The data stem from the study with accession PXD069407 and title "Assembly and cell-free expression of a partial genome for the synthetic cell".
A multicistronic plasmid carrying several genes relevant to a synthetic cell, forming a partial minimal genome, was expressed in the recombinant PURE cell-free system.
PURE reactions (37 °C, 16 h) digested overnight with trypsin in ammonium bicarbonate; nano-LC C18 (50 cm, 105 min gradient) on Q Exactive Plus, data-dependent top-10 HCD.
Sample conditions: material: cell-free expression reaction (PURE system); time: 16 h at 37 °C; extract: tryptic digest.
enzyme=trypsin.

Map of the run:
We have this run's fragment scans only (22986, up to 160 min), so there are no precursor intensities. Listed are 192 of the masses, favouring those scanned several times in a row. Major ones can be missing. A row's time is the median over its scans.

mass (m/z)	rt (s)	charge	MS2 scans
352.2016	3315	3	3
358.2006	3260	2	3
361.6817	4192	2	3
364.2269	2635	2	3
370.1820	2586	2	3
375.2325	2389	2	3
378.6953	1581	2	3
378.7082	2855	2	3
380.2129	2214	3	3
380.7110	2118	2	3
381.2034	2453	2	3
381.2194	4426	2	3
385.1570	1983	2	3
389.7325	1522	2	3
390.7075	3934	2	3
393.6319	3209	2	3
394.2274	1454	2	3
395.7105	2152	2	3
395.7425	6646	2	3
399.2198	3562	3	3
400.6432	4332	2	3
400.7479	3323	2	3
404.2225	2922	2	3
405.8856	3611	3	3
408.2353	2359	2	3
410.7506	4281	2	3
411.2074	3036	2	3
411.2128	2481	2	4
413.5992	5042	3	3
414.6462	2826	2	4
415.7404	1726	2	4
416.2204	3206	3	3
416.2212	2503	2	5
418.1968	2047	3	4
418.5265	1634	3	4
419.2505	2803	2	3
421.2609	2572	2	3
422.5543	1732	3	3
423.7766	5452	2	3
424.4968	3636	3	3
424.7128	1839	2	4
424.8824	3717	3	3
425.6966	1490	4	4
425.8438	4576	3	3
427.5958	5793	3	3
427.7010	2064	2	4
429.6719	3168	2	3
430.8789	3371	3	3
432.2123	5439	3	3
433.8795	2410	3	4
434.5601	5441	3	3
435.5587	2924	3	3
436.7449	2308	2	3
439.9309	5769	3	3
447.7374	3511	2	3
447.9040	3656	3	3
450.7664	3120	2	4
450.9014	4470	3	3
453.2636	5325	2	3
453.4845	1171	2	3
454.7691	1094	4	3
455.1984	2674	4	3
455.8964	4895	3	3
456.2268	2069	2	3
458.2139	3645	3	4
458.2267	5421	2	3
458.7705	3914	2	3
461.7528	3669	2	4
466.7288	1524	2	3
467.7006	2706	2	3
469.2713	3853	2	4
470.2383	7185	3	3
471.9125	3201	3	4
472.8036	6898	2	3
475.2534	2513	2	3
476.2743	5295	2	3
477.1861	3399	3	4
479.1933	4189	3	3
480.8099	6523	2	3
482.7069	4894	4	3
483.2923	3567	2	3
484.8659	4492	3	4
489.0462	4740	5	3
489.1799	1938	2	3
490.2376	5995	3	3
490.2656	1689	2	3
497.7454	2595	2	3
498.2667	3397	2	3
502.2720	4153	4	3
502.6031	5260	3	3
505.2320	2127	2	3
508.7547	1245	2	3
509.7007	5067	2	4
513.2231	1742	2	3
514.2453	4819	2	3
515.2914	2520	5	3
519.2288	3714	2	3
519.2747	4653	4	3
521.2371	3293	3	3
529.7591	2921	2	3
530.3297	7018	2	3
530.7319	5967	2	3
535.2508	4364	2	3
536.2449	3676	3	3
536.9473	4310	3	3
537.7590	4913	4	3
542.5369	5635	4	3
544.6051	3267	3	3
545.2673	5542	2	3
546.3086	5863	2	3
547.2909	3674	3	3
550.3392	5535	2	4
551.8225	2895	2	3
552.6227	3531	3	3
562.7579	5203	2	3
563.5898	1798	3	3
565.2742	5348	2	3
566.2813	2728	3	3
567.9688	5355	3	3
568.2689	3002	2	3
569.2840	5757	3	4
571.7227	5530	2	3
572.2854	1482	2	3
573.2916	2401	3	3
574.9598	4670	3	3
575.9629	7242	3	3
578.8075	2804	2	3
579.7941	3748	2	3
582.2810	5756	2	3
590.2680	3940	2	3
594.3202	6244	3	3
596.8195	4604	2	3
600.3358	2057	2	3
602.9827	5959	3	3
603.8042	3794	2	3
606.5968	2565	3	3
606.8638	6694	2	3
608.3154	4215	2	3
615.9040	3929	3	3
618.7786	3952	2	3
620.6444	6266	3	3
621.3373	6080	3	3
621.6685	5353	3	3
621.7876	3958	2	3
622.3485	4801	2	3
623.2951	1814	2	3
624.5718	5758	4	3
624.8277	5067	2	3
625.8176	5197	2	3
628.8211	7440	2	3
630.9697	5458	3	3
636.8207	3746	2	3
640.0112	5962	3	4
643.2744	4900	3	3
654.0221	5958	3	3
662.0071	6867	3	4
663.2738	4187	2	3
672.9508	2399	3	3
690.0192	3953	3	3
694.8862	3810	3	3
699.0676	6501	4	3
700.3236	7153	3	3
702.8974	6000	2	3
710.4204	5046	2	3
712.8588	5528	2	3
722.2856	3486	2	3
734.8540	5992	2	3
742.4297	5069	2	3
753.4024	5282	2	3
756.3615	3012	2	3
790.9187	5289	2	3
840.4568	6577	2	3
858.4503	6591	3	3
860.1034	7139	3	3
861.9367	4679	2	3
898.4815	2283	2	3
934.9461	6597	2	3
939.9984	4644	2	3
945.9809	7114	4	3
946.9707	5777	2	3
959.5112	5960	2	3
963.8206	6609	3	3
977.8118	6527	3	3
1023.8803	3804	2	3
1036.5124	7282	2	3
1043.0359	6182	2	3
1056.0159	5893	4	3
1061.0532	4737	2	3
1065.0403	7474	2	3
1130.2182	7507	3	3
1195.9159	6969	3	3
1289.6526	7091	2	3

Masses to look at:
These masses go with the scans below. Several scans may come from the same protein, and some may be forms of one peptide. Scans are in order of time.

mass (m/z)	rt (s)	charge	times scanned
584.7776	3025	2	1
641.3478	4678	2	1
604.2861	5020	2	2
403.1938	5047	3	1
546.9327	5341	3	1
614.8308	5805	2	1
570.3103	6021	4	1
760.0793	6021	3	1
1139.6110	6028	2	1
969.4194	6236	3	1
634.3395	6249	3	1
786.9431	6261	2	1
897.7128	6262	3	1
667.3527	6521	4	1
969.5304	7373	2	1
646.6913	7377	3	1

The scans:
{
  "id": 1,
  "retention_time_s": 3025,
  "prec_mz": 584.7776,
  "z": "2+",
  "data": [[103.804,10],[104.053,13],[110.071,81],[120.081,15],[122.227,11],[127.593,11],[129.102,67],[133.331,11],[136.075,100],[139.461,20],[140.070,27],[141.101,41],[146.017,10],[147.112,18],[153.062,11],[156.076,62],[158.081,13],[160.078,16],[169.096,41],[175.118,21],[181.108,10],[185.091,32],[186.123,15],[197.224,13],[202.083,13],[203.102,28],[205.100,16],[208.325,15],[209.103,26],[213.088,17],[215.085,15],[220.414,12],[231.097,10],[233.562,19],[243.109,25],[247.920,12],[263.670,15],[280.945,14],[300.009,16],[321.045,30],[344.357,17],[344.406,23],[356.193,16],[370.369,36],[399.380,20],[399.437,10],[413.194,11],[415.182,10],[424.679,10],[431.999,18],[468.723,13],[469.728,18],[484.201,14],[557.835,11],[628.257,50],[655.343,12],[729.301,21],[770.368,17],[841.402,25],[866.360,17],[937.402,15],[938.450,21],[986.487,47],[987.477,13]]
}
Call: ETPADAEVISH
Confidence: 99%
Matched peaks:
110.071	imm H
156.076	y1
203.102	a2
213.088	b2-H2O
231.097	b2
243.109	y2
356.193	y3
415.182	internal DAEV
469.728	y9 2+
484.201	internal PADAE
655.343	y6
770.368	y7
841.402	y8
938.450	y9

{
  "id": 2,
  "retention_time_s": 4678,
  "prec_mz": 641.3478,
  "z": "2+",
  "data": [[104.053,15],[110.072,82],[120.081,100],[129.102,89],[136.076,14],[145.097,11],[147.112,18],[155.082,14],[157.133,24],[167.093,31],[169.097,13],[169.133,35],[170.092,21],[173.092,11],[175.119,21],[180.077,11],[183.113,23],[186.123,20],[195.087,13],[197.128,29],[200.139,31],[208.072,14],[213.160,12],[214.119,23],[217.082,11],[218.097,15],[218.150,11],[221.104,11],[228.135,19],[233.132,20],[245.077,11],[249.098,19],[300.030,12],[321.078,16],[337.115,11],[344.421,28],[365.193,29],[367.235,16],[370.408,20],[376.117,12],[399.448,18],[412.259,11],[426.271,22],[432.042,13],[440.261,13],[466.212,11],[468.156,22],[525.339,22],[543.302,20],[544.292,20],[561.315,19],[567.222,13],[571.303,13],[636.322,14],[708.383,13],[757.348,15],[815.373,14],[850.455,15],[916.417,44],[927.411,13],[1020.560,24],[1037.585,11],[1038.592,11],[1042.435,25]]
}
Call: no confident match

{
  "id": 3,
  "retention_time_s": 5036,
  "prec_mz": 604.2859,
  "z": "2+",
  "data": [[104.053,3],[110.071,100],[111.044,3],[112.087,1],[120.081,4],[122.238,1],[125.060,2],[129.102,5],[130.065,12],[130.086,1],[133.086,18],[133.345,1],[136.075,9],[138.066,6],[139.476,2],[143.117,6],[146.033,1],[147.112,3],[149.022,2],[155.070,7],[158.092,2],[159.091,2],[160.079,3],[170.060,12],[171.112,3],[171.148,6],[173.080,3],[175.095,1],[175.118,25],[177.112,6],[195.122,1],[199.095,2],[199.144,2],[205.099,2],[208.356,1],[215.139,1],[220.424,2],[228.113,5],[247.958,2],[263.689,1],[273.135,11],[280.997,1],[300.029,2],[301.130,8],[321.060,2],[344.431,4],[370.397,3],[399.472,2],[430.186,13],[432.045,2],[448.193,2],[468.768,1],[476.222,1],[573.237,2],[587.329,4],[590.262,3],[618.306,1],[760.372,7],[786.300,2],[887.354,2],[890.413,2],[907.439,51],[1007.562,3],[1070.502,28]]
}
Call: HYFGINWDR
Confidence: 99%
Matched peaks:
110.071	imm H
112.087	imm R-NH3
120.081	imm F
136.075	imm Y
143.117	internal GI-CO
158.092	y1-NH3
159.091	imm W
171.112	internal GI
175.118	y1
273.135	a2
301.130	b2
430.186	b3-H2O
448.193	b3
476.222	y3
573.237	y4-NH3
590.262	y4
618.306	b5
760.372	y6
890.413	y7-NH3
907.439	y7
1070.502	y8

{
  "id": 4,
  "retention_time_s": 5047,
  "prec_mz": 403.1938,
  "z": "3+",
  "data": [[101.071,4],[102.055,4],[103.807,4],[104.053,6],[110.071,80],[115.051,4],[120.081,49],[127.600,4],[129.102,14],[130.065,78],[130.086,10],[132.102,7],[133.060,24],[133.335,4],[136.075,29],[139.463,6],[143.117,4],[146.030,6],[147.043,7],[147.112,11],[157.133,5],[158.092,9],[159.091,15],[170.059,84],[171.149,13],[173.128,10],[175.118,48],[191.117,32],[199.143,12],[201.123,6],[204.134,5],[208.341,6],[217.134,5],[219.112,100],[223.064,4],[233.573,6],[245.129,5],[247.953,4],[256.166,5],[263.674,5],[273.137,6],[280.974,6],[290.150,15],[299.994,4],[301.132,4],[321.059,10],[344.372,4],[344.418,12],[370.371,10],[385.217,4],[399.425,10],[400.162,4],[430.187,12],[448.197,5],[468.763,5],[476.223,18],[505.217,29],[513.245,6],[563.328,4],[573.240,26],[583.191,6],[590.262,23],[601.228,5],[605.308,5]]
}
Same neutral mass as scan 3, in a different charge state and at about the same time. Recurring here: that scan's b2, b3, y1, y3 and y4.
Call: HYFGINWDR
Confidence: 99%
Matched peaks:
110.071	imm H
120.081	imm F
136.075	imm Y
158.092	y1-NH3
159.091	imm W
175.118	y1
273.137	a2
290.150	y2
301.132	b2
430.187	b3-H2O
448.197	b3
476.223	y3
505.217	b4
573.240	y4-NH3
590.262	y4

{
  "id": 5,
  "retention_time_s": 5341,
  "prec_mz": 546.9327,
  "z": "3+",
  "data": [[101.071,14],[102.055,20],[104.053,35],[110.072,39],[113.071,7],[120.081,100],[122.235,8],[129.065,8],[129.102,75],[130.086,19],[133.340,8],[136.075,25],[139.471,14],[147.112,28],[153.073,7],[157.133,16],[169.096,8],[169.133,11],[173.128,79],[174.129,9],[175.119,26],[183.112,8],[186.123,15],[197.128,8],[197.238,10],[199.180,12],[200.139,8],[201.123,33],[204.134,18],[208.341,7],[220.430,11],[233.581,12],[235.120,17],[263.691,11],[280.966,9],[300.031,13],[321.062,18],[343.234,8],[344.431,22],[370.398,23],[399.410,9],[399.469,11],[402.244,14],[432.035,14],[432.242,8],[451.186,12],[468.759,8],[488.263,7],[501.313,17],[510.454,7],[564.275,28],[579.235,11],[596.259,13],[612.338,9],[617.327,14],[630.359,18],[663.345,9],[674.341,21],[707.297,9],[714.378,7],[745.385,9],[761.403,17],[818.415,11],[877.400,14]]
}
Call: TVAAMSDFAAGANIDGK
Confidence: 90%
Matched peaks:
104.053	imm M
120.081	imm F
129.102	y1-H2O
130.086	y1-NH3
147.112	y1
173.128	a2
174.129	a2 isotope
183.112	b2-H2O
186.123	y2-H2O
201.123	b2
204.134	y2
432.242	y4
617.327	y6
674.341	y7
745.385	y8

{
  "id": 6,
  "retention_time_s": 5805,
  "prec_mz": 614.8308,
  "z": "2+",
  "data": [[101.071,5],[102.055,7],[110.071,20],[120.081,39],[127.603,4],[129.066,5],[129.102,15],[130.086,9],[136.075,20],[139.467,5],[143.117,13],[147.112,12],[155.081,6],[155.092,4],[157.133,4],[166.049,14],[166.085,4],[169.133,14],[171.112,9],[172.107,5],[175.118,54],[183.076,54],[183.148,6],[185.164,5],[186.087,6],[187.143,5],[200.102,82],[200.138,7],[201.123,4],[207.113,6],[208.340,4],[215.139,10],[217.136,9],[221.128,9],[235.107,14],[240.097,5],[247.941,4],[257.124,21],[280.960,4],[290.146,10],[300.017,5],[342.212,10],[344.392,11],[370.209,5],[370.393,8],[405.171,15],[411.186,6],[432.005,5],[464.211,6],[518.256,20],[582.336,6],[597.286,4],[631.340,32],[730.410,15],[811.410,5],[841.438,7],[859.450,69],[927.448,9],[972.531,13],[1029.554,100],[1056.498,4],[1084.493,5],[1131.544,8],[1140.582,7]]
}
Call: AQGIEVLLDDR
Confidence: 99%
Matched peaks:
101.071	imm Q
102.055	imm E
143.117	internal GI-CO
171.112	internal GI
172.107	a2
175.118	y1
183.076	b2-NH3
186.087	internal QG
200.102	b2
240.097	b3-NH3
257.124	b3
290.146	y2
342.212	a4
370.209	b4
405.171	y3
518.256	y4
631.340	y5
730.410	y6
841.438	y7-H2O
859.450	y7
972.531	y8
1029.554	y9
1140.582	y10-NH3

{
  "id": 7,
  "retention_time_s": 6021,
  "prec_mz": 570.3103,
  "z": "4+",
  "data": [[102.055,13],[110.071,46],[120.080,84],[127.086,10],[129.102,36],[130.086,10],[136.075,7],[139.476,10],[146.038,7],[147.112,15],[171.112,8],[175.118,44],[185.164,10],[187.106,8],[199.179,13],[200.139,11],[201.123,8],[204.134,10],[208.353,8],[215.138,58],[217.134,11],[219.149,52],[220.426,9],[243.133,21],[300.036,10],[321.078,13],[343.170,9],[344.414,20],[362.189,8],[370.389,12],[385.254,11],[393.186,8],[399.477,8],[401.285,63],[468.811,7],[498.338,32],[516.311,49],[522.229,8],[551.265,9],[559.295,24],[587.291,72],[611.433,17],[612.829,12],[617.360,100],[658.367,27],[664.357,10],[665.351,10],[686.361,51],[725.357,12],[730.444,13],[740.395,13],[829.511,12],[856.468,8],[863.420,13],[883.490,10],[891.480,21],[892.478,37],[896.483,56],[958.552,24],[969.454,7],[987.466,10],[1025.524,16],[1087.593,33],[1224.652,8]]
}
Call: GERPFVLGPTHEEVITDLIR
Confidence: 99%
Matched peaks:
102.055	imm E
110.071	imm H
120.080	imm F
171.112	internal LG
175.118	y1
215.138	internal IT
343.170	b3
393.186	internal GPTH
401.285	y3
516.311	y4
559.295	a5
587.291	b5
612.829	y10 2+
617.360	y5
658.367	a6
686.361	b6
725.357	b13 2+
730.444	y6
740.395	y13 2+
829.511	y7
856.468	b8
958.552	y8
1087.593	y9
1224.652	y10

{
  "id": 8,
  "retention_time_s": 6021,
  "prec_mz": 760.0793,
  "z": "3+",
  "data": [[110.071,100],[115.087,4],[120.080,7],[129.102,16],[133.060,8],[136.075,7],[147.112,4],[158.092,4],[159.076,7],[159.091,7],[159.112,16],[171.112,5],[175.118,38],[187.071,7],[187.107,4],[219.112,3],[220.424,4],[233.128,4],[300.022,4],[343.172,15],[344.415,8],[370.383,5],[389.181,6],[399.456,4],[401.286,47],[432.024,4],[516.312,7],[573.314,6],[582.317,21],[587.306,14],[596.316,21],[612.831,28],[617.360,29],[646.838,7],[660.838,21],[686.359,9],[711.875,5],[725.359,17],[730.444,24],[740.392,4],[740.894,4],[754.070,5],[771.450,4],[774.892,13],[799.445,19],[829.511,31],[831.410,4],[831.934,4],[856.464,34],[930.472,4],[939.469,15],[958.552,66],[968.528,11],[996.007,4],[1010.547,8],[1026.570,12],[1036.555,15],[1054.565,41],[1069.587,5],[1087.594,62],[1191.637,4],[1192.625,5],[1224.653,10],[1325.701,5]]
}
Same neutral mass as scan 7, at another charge and at about the same time. Shared peaks include scan 7's y5, y6, y7, y8, y9, y10, y10 2+ and y13 2+.
Call: GERPFVLGPTHEEVITDLIR
Confidence: 99%
Matched peaks:
110.071	imm H
120.080	imm F
158.092	y1-NH3
159.076	a2
171.112	internal LG
175.118	y1
187.071	b2
343.172	b3
401.286	y3
516.312	y4
587.306	b11-H2O 2+
596.316	b11 2+
612.831	y10 2+
617.360	y5
660.838	b12 2+
686.359	b6
711.875	y12 2+
725.359	b13 2+
730.444	y6
740.392	y13 2+
740.894	y13 2+ isotope
754.070	p-H2O 3+
771.450	a7
774.892	b14 2+
799.445	b7
829.511	y7
856.464	b8
930.472	b17-H2O 2+
939.469	b17 2+
958.552	y8
968.528	y17 2+
996.007	b18 2+
1026.570	a10
1036.555	b10-H2O
1054.565	b10
1069.587	y9-H2O
1087.594	y9
1224.653	y10
1325.701	y11

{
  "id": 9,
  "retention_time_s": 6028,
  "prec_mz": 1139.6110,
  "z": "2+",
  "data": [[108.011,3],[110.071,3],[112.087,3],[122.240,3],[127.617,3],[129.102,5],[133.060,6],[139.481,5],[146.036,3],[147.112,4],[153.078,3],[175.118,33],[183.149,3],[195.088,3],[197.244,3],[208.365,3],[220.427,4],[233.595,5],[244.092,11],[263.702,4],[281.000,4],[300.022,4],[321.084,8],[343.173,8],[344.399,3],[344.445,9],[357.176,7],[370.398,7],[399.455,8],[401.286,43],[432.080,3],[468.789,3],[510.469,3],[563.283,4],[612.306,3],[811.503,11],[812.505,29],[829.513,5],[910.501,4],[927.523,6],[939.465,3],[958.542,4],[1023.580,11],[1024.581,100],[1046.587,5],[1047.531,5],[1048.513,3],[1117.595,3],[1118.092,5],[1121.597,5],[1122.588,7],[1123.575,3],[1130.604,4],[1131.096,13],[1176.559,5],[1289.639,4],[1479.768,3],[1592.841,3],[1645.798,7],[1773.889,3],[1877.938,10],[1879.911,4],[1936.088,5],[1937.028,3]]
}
The same neutral mass as scan 7, in a different charge state and at about the same time. Recurring here: that scan's b3, y1, y3, y7 and y8.
Call: GERPFVLGPTHEEVITDLIR
Confidence: 90%
Matched peaks:
110.071	imm H
112.087	imm R-NH3
175.118	y1
343.173	b3
401.286	y3
811.503	y7-H2O
829.513	y7
939.465	b17 2+
958.542	y8
1046.587	y18 2+
1130.604	p-H2O 2+
1131.096	p-NH3 2+
1479.768	y13
1592.841	y14
1877.938	b17
1936.088	y17

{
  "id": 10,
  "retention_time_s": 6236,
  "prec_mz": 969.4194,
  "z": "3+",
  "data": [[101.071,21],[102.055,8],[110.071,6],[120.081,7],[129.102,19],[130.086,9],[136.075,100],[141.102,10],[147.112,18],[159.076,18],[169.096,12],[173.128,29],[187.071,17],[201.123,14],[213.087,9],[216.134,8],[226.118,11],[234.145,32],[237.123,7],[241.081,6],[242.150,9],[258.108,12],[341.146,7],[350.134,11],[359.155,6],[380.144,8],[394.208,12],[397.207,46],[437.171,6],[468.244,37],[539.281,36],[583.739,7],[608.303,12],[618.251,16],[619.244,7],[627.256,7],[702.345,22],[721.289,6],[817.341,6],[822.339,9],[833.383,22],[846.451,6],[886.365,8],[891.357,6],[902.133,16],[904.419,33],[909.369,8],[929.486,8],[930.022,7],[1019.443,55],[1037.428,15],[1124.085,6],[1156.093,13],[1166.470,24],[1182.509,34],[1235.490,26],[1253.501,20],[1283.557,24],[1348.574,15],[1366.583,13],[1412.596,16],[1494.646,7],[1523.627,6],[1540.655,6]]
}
Call: DAYSFHTSQESLQETYDAMYAAYSK
Confidence: 99%
Matched peaks:
101.071	imm Q
102.055	imm E
110.071	imm H
120.081	imm F
129.102	y1-H2O
130.086	y1-NH3
136.075	imm Y
147.112	y1
159.076	a2
173.128	internal SL-CO
187.071	b2
201.123	internal SL
216.134	y2-H2O
234.145	y2
242.150	internal LQ
258.108	internal QE
341.146	internal QET-H2O
350.134	b3
359.155	internal QET
380.144	internal TYD
397.207	y3
468.244	y4
539.281	y5
583.739	b10 2+
618.251	b11-H2O 2+
627.256	b11 2+
702.345	y6
721.289	b6
822.339	b7
833.383	y7
891.357	b8-H2O
904.419	y8
909.369	b8
1019.443	y9
1037.428	b9
1166.470	b10
1182.509	y10
1235.490	b11-H2O
1253.501	b11
1283.557	y11
1348.574	b12-H2O
1366.583	b12
1412.596	y12
1494.646	b13
1523.627	y13-NH3
1540.655	y13

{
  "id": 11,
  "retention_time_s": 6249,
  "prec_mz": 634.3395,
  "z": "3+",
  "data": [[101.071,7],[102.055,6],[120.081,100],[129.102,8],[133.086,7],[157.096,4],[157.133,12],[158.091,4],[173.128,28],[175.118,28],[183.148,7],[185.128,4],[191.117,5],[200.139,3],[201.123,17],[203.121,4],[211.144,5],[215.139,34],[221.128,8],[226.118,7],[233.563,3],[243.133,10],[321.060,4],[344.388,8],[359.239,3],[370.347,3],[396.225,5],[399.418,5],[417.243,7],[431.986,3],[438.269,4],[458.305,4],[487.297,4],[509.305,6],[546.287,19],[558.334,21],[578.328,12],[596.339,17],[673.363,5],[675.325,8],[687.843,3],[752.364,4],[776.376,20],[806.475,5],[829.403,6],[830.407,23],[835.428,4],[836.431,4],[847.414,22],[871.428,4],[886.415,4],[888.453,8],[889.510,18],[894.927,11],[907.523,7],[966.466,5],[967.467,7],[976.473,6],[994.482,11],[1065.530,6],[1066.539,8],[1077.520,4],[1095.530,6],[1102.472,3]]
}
Call: LPQVASPLTFATEEEIR
Confidence: 99%
Matched peaks:
101.071	imm Q
102.055	imm E
120.081	imm F
158.091	y1-NH3
175.118	y1
183.148	a2
211.144	b2
215.139	internal LT
226.118	internal PQ
243.133	internal EI
396.225	internal PQVA
417.243	y3
438.269	b4
509.305	b5
546.287	y4
578.328	b6-H2O
596.339	b6
675.325	y5
687.843	y12-H2O 2+
776.376	y6
806.475	b8
829.403	y7-H2O
847.414	y7
889.510	b9-H2O
907.523	b9
976.473	y8-H2O
994.482	y8
1077.520	y9-H2O
1095.530	y9

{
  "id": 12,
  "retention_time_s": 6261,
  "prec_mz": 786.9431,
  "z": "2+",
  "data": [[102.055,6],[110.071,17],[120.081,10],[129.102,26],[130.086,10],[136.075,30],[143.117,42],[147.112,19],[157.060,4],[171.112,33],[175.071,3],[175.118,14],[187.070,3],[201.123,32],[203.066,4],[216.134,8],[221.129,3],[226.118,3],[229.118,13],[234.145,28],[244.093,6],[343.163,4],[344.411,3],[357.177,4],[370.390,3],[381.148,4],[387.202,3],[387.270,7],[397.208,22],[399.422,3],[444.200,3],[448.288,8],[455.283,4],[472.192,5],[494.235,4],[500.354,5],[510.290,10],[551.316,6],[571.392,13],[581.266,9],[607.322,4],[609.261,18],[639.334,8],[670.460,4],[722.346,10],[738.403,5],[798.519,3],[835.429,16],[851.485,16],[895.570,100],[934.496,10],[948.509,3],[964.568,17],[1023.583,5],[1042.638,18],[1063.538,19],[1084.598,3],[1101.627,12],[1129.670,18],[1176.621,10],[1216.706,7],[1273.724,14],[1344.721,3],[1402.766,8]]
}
Call: AVEGSSFPQVALLVR
Confidence: 99%
Matched peaks:
102.055	imm E
120.081	imm F
143.117	a2
157.060	internal SS-H2O
171.112	b2
175.071	internal SS
175.118	y1
187.070	internal EG
201.123	internal VE-CO
226.118	internal PQ
229.118	internal VE
357.177	b4
387.270	y3
448.288	y8 2+
500.354	y4
571.392	y5
670.460	y6
798.519	y7
895.570	y8
1042.638	y9
1129.670	y10
1216.706	y11
1273.724	y12
1402.766	y13

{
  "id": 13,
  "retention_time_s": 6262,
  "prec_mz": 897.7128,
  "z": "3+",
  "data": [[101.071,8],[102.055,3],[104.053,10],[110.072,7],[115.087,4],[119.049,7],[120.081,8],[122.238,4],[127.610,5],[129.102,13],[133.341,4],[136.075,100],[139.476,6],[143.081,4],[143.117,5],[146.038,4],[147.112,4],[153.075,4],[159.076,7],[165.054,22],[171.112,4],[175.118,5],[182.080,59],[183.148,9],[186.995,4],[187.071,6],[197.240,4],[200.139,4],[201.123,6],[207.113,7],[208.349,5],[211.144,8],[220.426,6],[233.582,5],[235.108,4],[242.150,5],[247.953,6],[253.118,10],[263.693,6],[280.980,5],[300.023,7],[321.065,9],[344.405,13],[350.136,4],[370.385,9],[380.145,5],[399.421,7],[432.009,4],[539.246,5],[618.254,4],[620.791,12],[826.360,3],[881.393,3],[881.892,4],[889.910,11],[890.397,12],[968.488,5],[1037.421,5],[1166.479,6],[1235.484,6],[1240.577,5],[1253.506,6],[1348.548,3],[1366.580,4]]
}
Compared with scan 10, the neutral mass is about 215.12 Da lighter. The peaks in common include scan 10's b2, b3, b9, b10, b11 and b12. Moved by the same mass: scan 10's y4 to 253.118 (y2 here), y7 to 618.254 (y5 here).
Call: DAYSFHTSQESLQETYDAMYAAY
Confidence: 90%
Matched peaks:
101.071	imm Q
102.055	imm E
104.053	imm M
110.072	imm H
115.087	internal AA-CO
120.081	imm F
136.075	imm Y
143.081	internal AA
159.076	a2
182.080	y1
187.071	b2
201.123	internal SL
235.108	y2-H2O
242.150	internal LQ
253.118	y2
350.136	b3
380.145	internal TYD
618.254	y5
1037.421	b9
1166.479	b10
1235.484	b11-H2O
1253.506	b11
1366.580	b12

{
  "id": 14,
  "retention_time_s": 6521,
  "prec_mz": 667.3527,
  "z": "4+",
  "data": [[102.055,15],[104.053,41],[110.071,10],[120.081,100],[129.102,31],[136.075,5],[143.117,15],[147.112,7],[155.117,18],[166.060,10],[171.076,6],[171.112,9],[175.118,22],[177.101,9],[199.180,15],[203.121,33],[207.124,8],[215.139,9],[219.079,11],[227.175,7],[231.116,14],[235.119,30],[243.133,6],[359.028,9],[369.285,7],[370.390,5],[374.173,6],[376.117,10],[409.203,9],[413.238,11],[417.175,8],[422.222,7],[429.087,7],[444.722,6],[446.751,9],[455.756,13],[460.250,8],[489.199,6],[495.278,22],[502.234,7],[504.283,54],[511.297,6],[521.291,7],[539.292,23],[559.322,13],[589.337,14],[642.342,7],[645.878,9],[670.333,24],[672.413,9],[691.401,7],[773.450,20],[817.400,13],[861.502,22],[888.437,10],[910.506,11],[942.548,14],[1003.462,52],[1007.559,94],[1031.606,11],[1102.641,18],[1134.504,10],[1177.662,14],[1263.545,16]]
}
Call: ERPGVMFADMELIGIPHTIVLGDR
Confidence: 99%
Matched peaks:
102.055	a1
104.053	imm M
110.071	imm H
120.081	imm F
143.117	internal IG-CO
171.112	internal IG
175.118	y1
199.180	internal LI-CO
207.124	internal PH-CO
215.139	internal TI
227.175	internal LI
235.119	internal PH
243.133	internal EL
374.173	internal MEL
376.117	internal DME
409.203	b7 2+
413.238	internal ELIG
444.722	b8 2+
446.751	y8-H2O 2+
455.756	y8 2+
460.250	y4
489.199	internal DMEL
495.278	y9-H2O 2+
502.234	b9 2+
504.283	y9 2+
511.297	a5
539.292	b5
559.322	y5
589.337	y11 2+
645.878	y12 2+
670.333	b6
773.450	y7
817.400	b7
888.437	b8
910.506	y8
1003.462	b9
1007.559	y9
1102.641	y10-H2O
1134.504	b10
1177.662	y11
1263.545	b11
Looks chimeric with: VMAGLGIAVVSTSK (2+, m/z 666.88): y1 147.112, b2 231.116, y4 422.222, y5 521.291, y7 691.401, y9 861.502, y11 1031.606

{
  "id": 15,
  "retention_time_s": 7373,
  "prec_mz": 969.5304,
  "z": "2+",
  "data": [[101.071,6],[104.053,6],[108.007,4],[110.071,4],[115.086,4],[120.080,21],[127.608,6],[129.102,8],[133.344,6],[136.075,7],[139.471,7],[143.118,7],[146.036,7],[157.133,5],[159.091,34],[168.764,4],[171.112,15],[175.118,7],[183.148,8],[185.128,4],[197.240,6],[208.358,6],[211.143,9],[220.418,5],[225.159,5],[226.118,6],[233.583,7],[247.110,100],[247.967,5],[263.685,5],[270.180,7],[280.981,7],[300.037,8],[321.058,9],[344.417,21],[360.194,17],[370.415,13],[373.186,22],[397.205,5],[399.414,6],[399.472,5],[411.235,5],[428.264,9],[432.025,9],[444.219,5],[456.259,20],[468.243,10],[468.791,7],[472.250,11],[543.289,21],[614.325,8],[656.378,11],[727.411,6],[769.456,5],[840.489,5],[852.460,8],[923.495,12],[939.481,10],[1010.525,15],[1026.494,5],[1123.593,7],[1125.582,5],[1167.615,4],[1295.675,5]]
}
Call: GIVWPDAIAPFQVAILPM
Confidence: 99%
Matched peaks:
101.071	imm Q
104.053	imm M
120.080	imm F
143.118	a2
159.091	imm W
171.112	b2
247.110	y2
270.180	b3
360.194	y3
373.186	internal PFQ
397.205	internal PDAI
428.264	a4
444.219	internal APFQ
456.259	b4
468.243	internal PDAIA
472.250	internal PFQV
543.289	internal PFQVA
656.378	internal PFQVAI
852.460	b8
923.495	b9
1167.615	b11
1295.675	b12

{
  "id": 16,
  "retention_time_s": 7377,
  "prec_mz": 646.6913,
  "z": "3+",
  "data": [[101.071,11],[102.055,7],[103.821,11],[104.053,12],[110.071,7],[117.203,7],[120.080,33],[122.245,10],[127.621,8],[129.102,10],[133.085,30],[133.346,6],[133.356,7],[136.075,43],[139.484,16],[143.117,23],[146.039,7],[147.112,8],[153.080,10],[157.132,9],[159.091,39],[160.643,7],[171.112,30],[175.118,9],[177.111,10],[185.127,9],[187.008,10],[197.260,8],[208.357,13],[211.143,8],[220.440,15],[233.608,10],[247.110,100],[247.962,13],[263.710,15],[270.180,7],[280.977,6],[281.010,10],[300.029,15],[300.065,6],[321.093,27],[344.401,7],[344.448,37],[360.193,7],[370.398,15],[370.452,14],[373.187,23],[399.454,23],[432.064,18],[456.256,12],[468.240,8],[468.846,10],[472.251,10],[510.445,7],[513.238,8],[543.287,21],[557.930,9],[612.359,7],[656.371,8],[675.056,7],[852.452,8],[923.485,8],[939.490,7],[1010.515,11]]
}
The same neutral mass as scan 15, at another charge and at about the same time. Recurring here: scan 15's b2, b3, b4, b8, b9, y2 and y3.
Call: GIVWPDAIAPFQVAILPM
Confidence: 85%
Matched peaks:
101.071	imm Q
104.053	imm M
120.080	imm F
143.117	a2
159.091	imm W
171.112	b2
247.110	y2
270.180	b3
360.193	y3
373.187	internal PFQ
456.256	b4
468.240	internal PDAIA
472.251	internal PFQV
543.287	internal PFQVA
656.371	internal PFQVAI
852.452	b8
923.485	b9

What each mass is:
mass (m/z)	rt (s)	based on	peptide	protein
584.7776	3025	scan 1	ETPADAEVISH	proS
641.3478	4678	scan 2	no label	-
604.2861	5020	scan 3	HYFGINWDR	proS
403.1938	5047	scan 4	HYFGINWDR	proS
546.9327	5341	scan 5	TVAAMSDFAAGANIDGK	proS
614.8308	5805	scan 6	AQGIEVLLDDR	proS
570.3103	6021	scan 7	GERPFVLGPTHEEVITDLIR	proS
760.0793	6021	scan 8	GERPFVLGPTHEEVITDLIR	proS
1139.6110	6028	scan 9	GERPFVLGPTHEEVITDLIR	proS
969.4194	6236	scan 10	DAYSFHTSQESLQETYDAMYAAYSK	proS
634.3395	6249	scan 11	LPQVASPLTFATEEEIR	proS
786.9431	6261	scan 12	AVEGSSFPQVALLVR	proS
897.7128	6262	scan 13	DAYSFHTSQESLQETYDAMYAAY	proS
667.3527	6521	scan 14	ERPGVMFADMELIGIPHTIVLGDR	proS
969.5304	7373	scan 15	GIVWPDAIAPFQVAILPM	proS
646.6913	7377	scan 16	GIVWPDAIAPFQVAILPM	proS

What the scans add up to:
- Scans 1, 3, 4, 5, 6, 7, 8, 9, 10, 11, 12, 13, 14, 15 and 16: 11 peptides of Proline--tRNA ligase (proS, P16659, Escherichia coli). These scans cover residues 13-23, 100-119, 159-183, 285-299, 312-328, 352-377, 464-481, 502-512 and 514-537 of its 572 residues.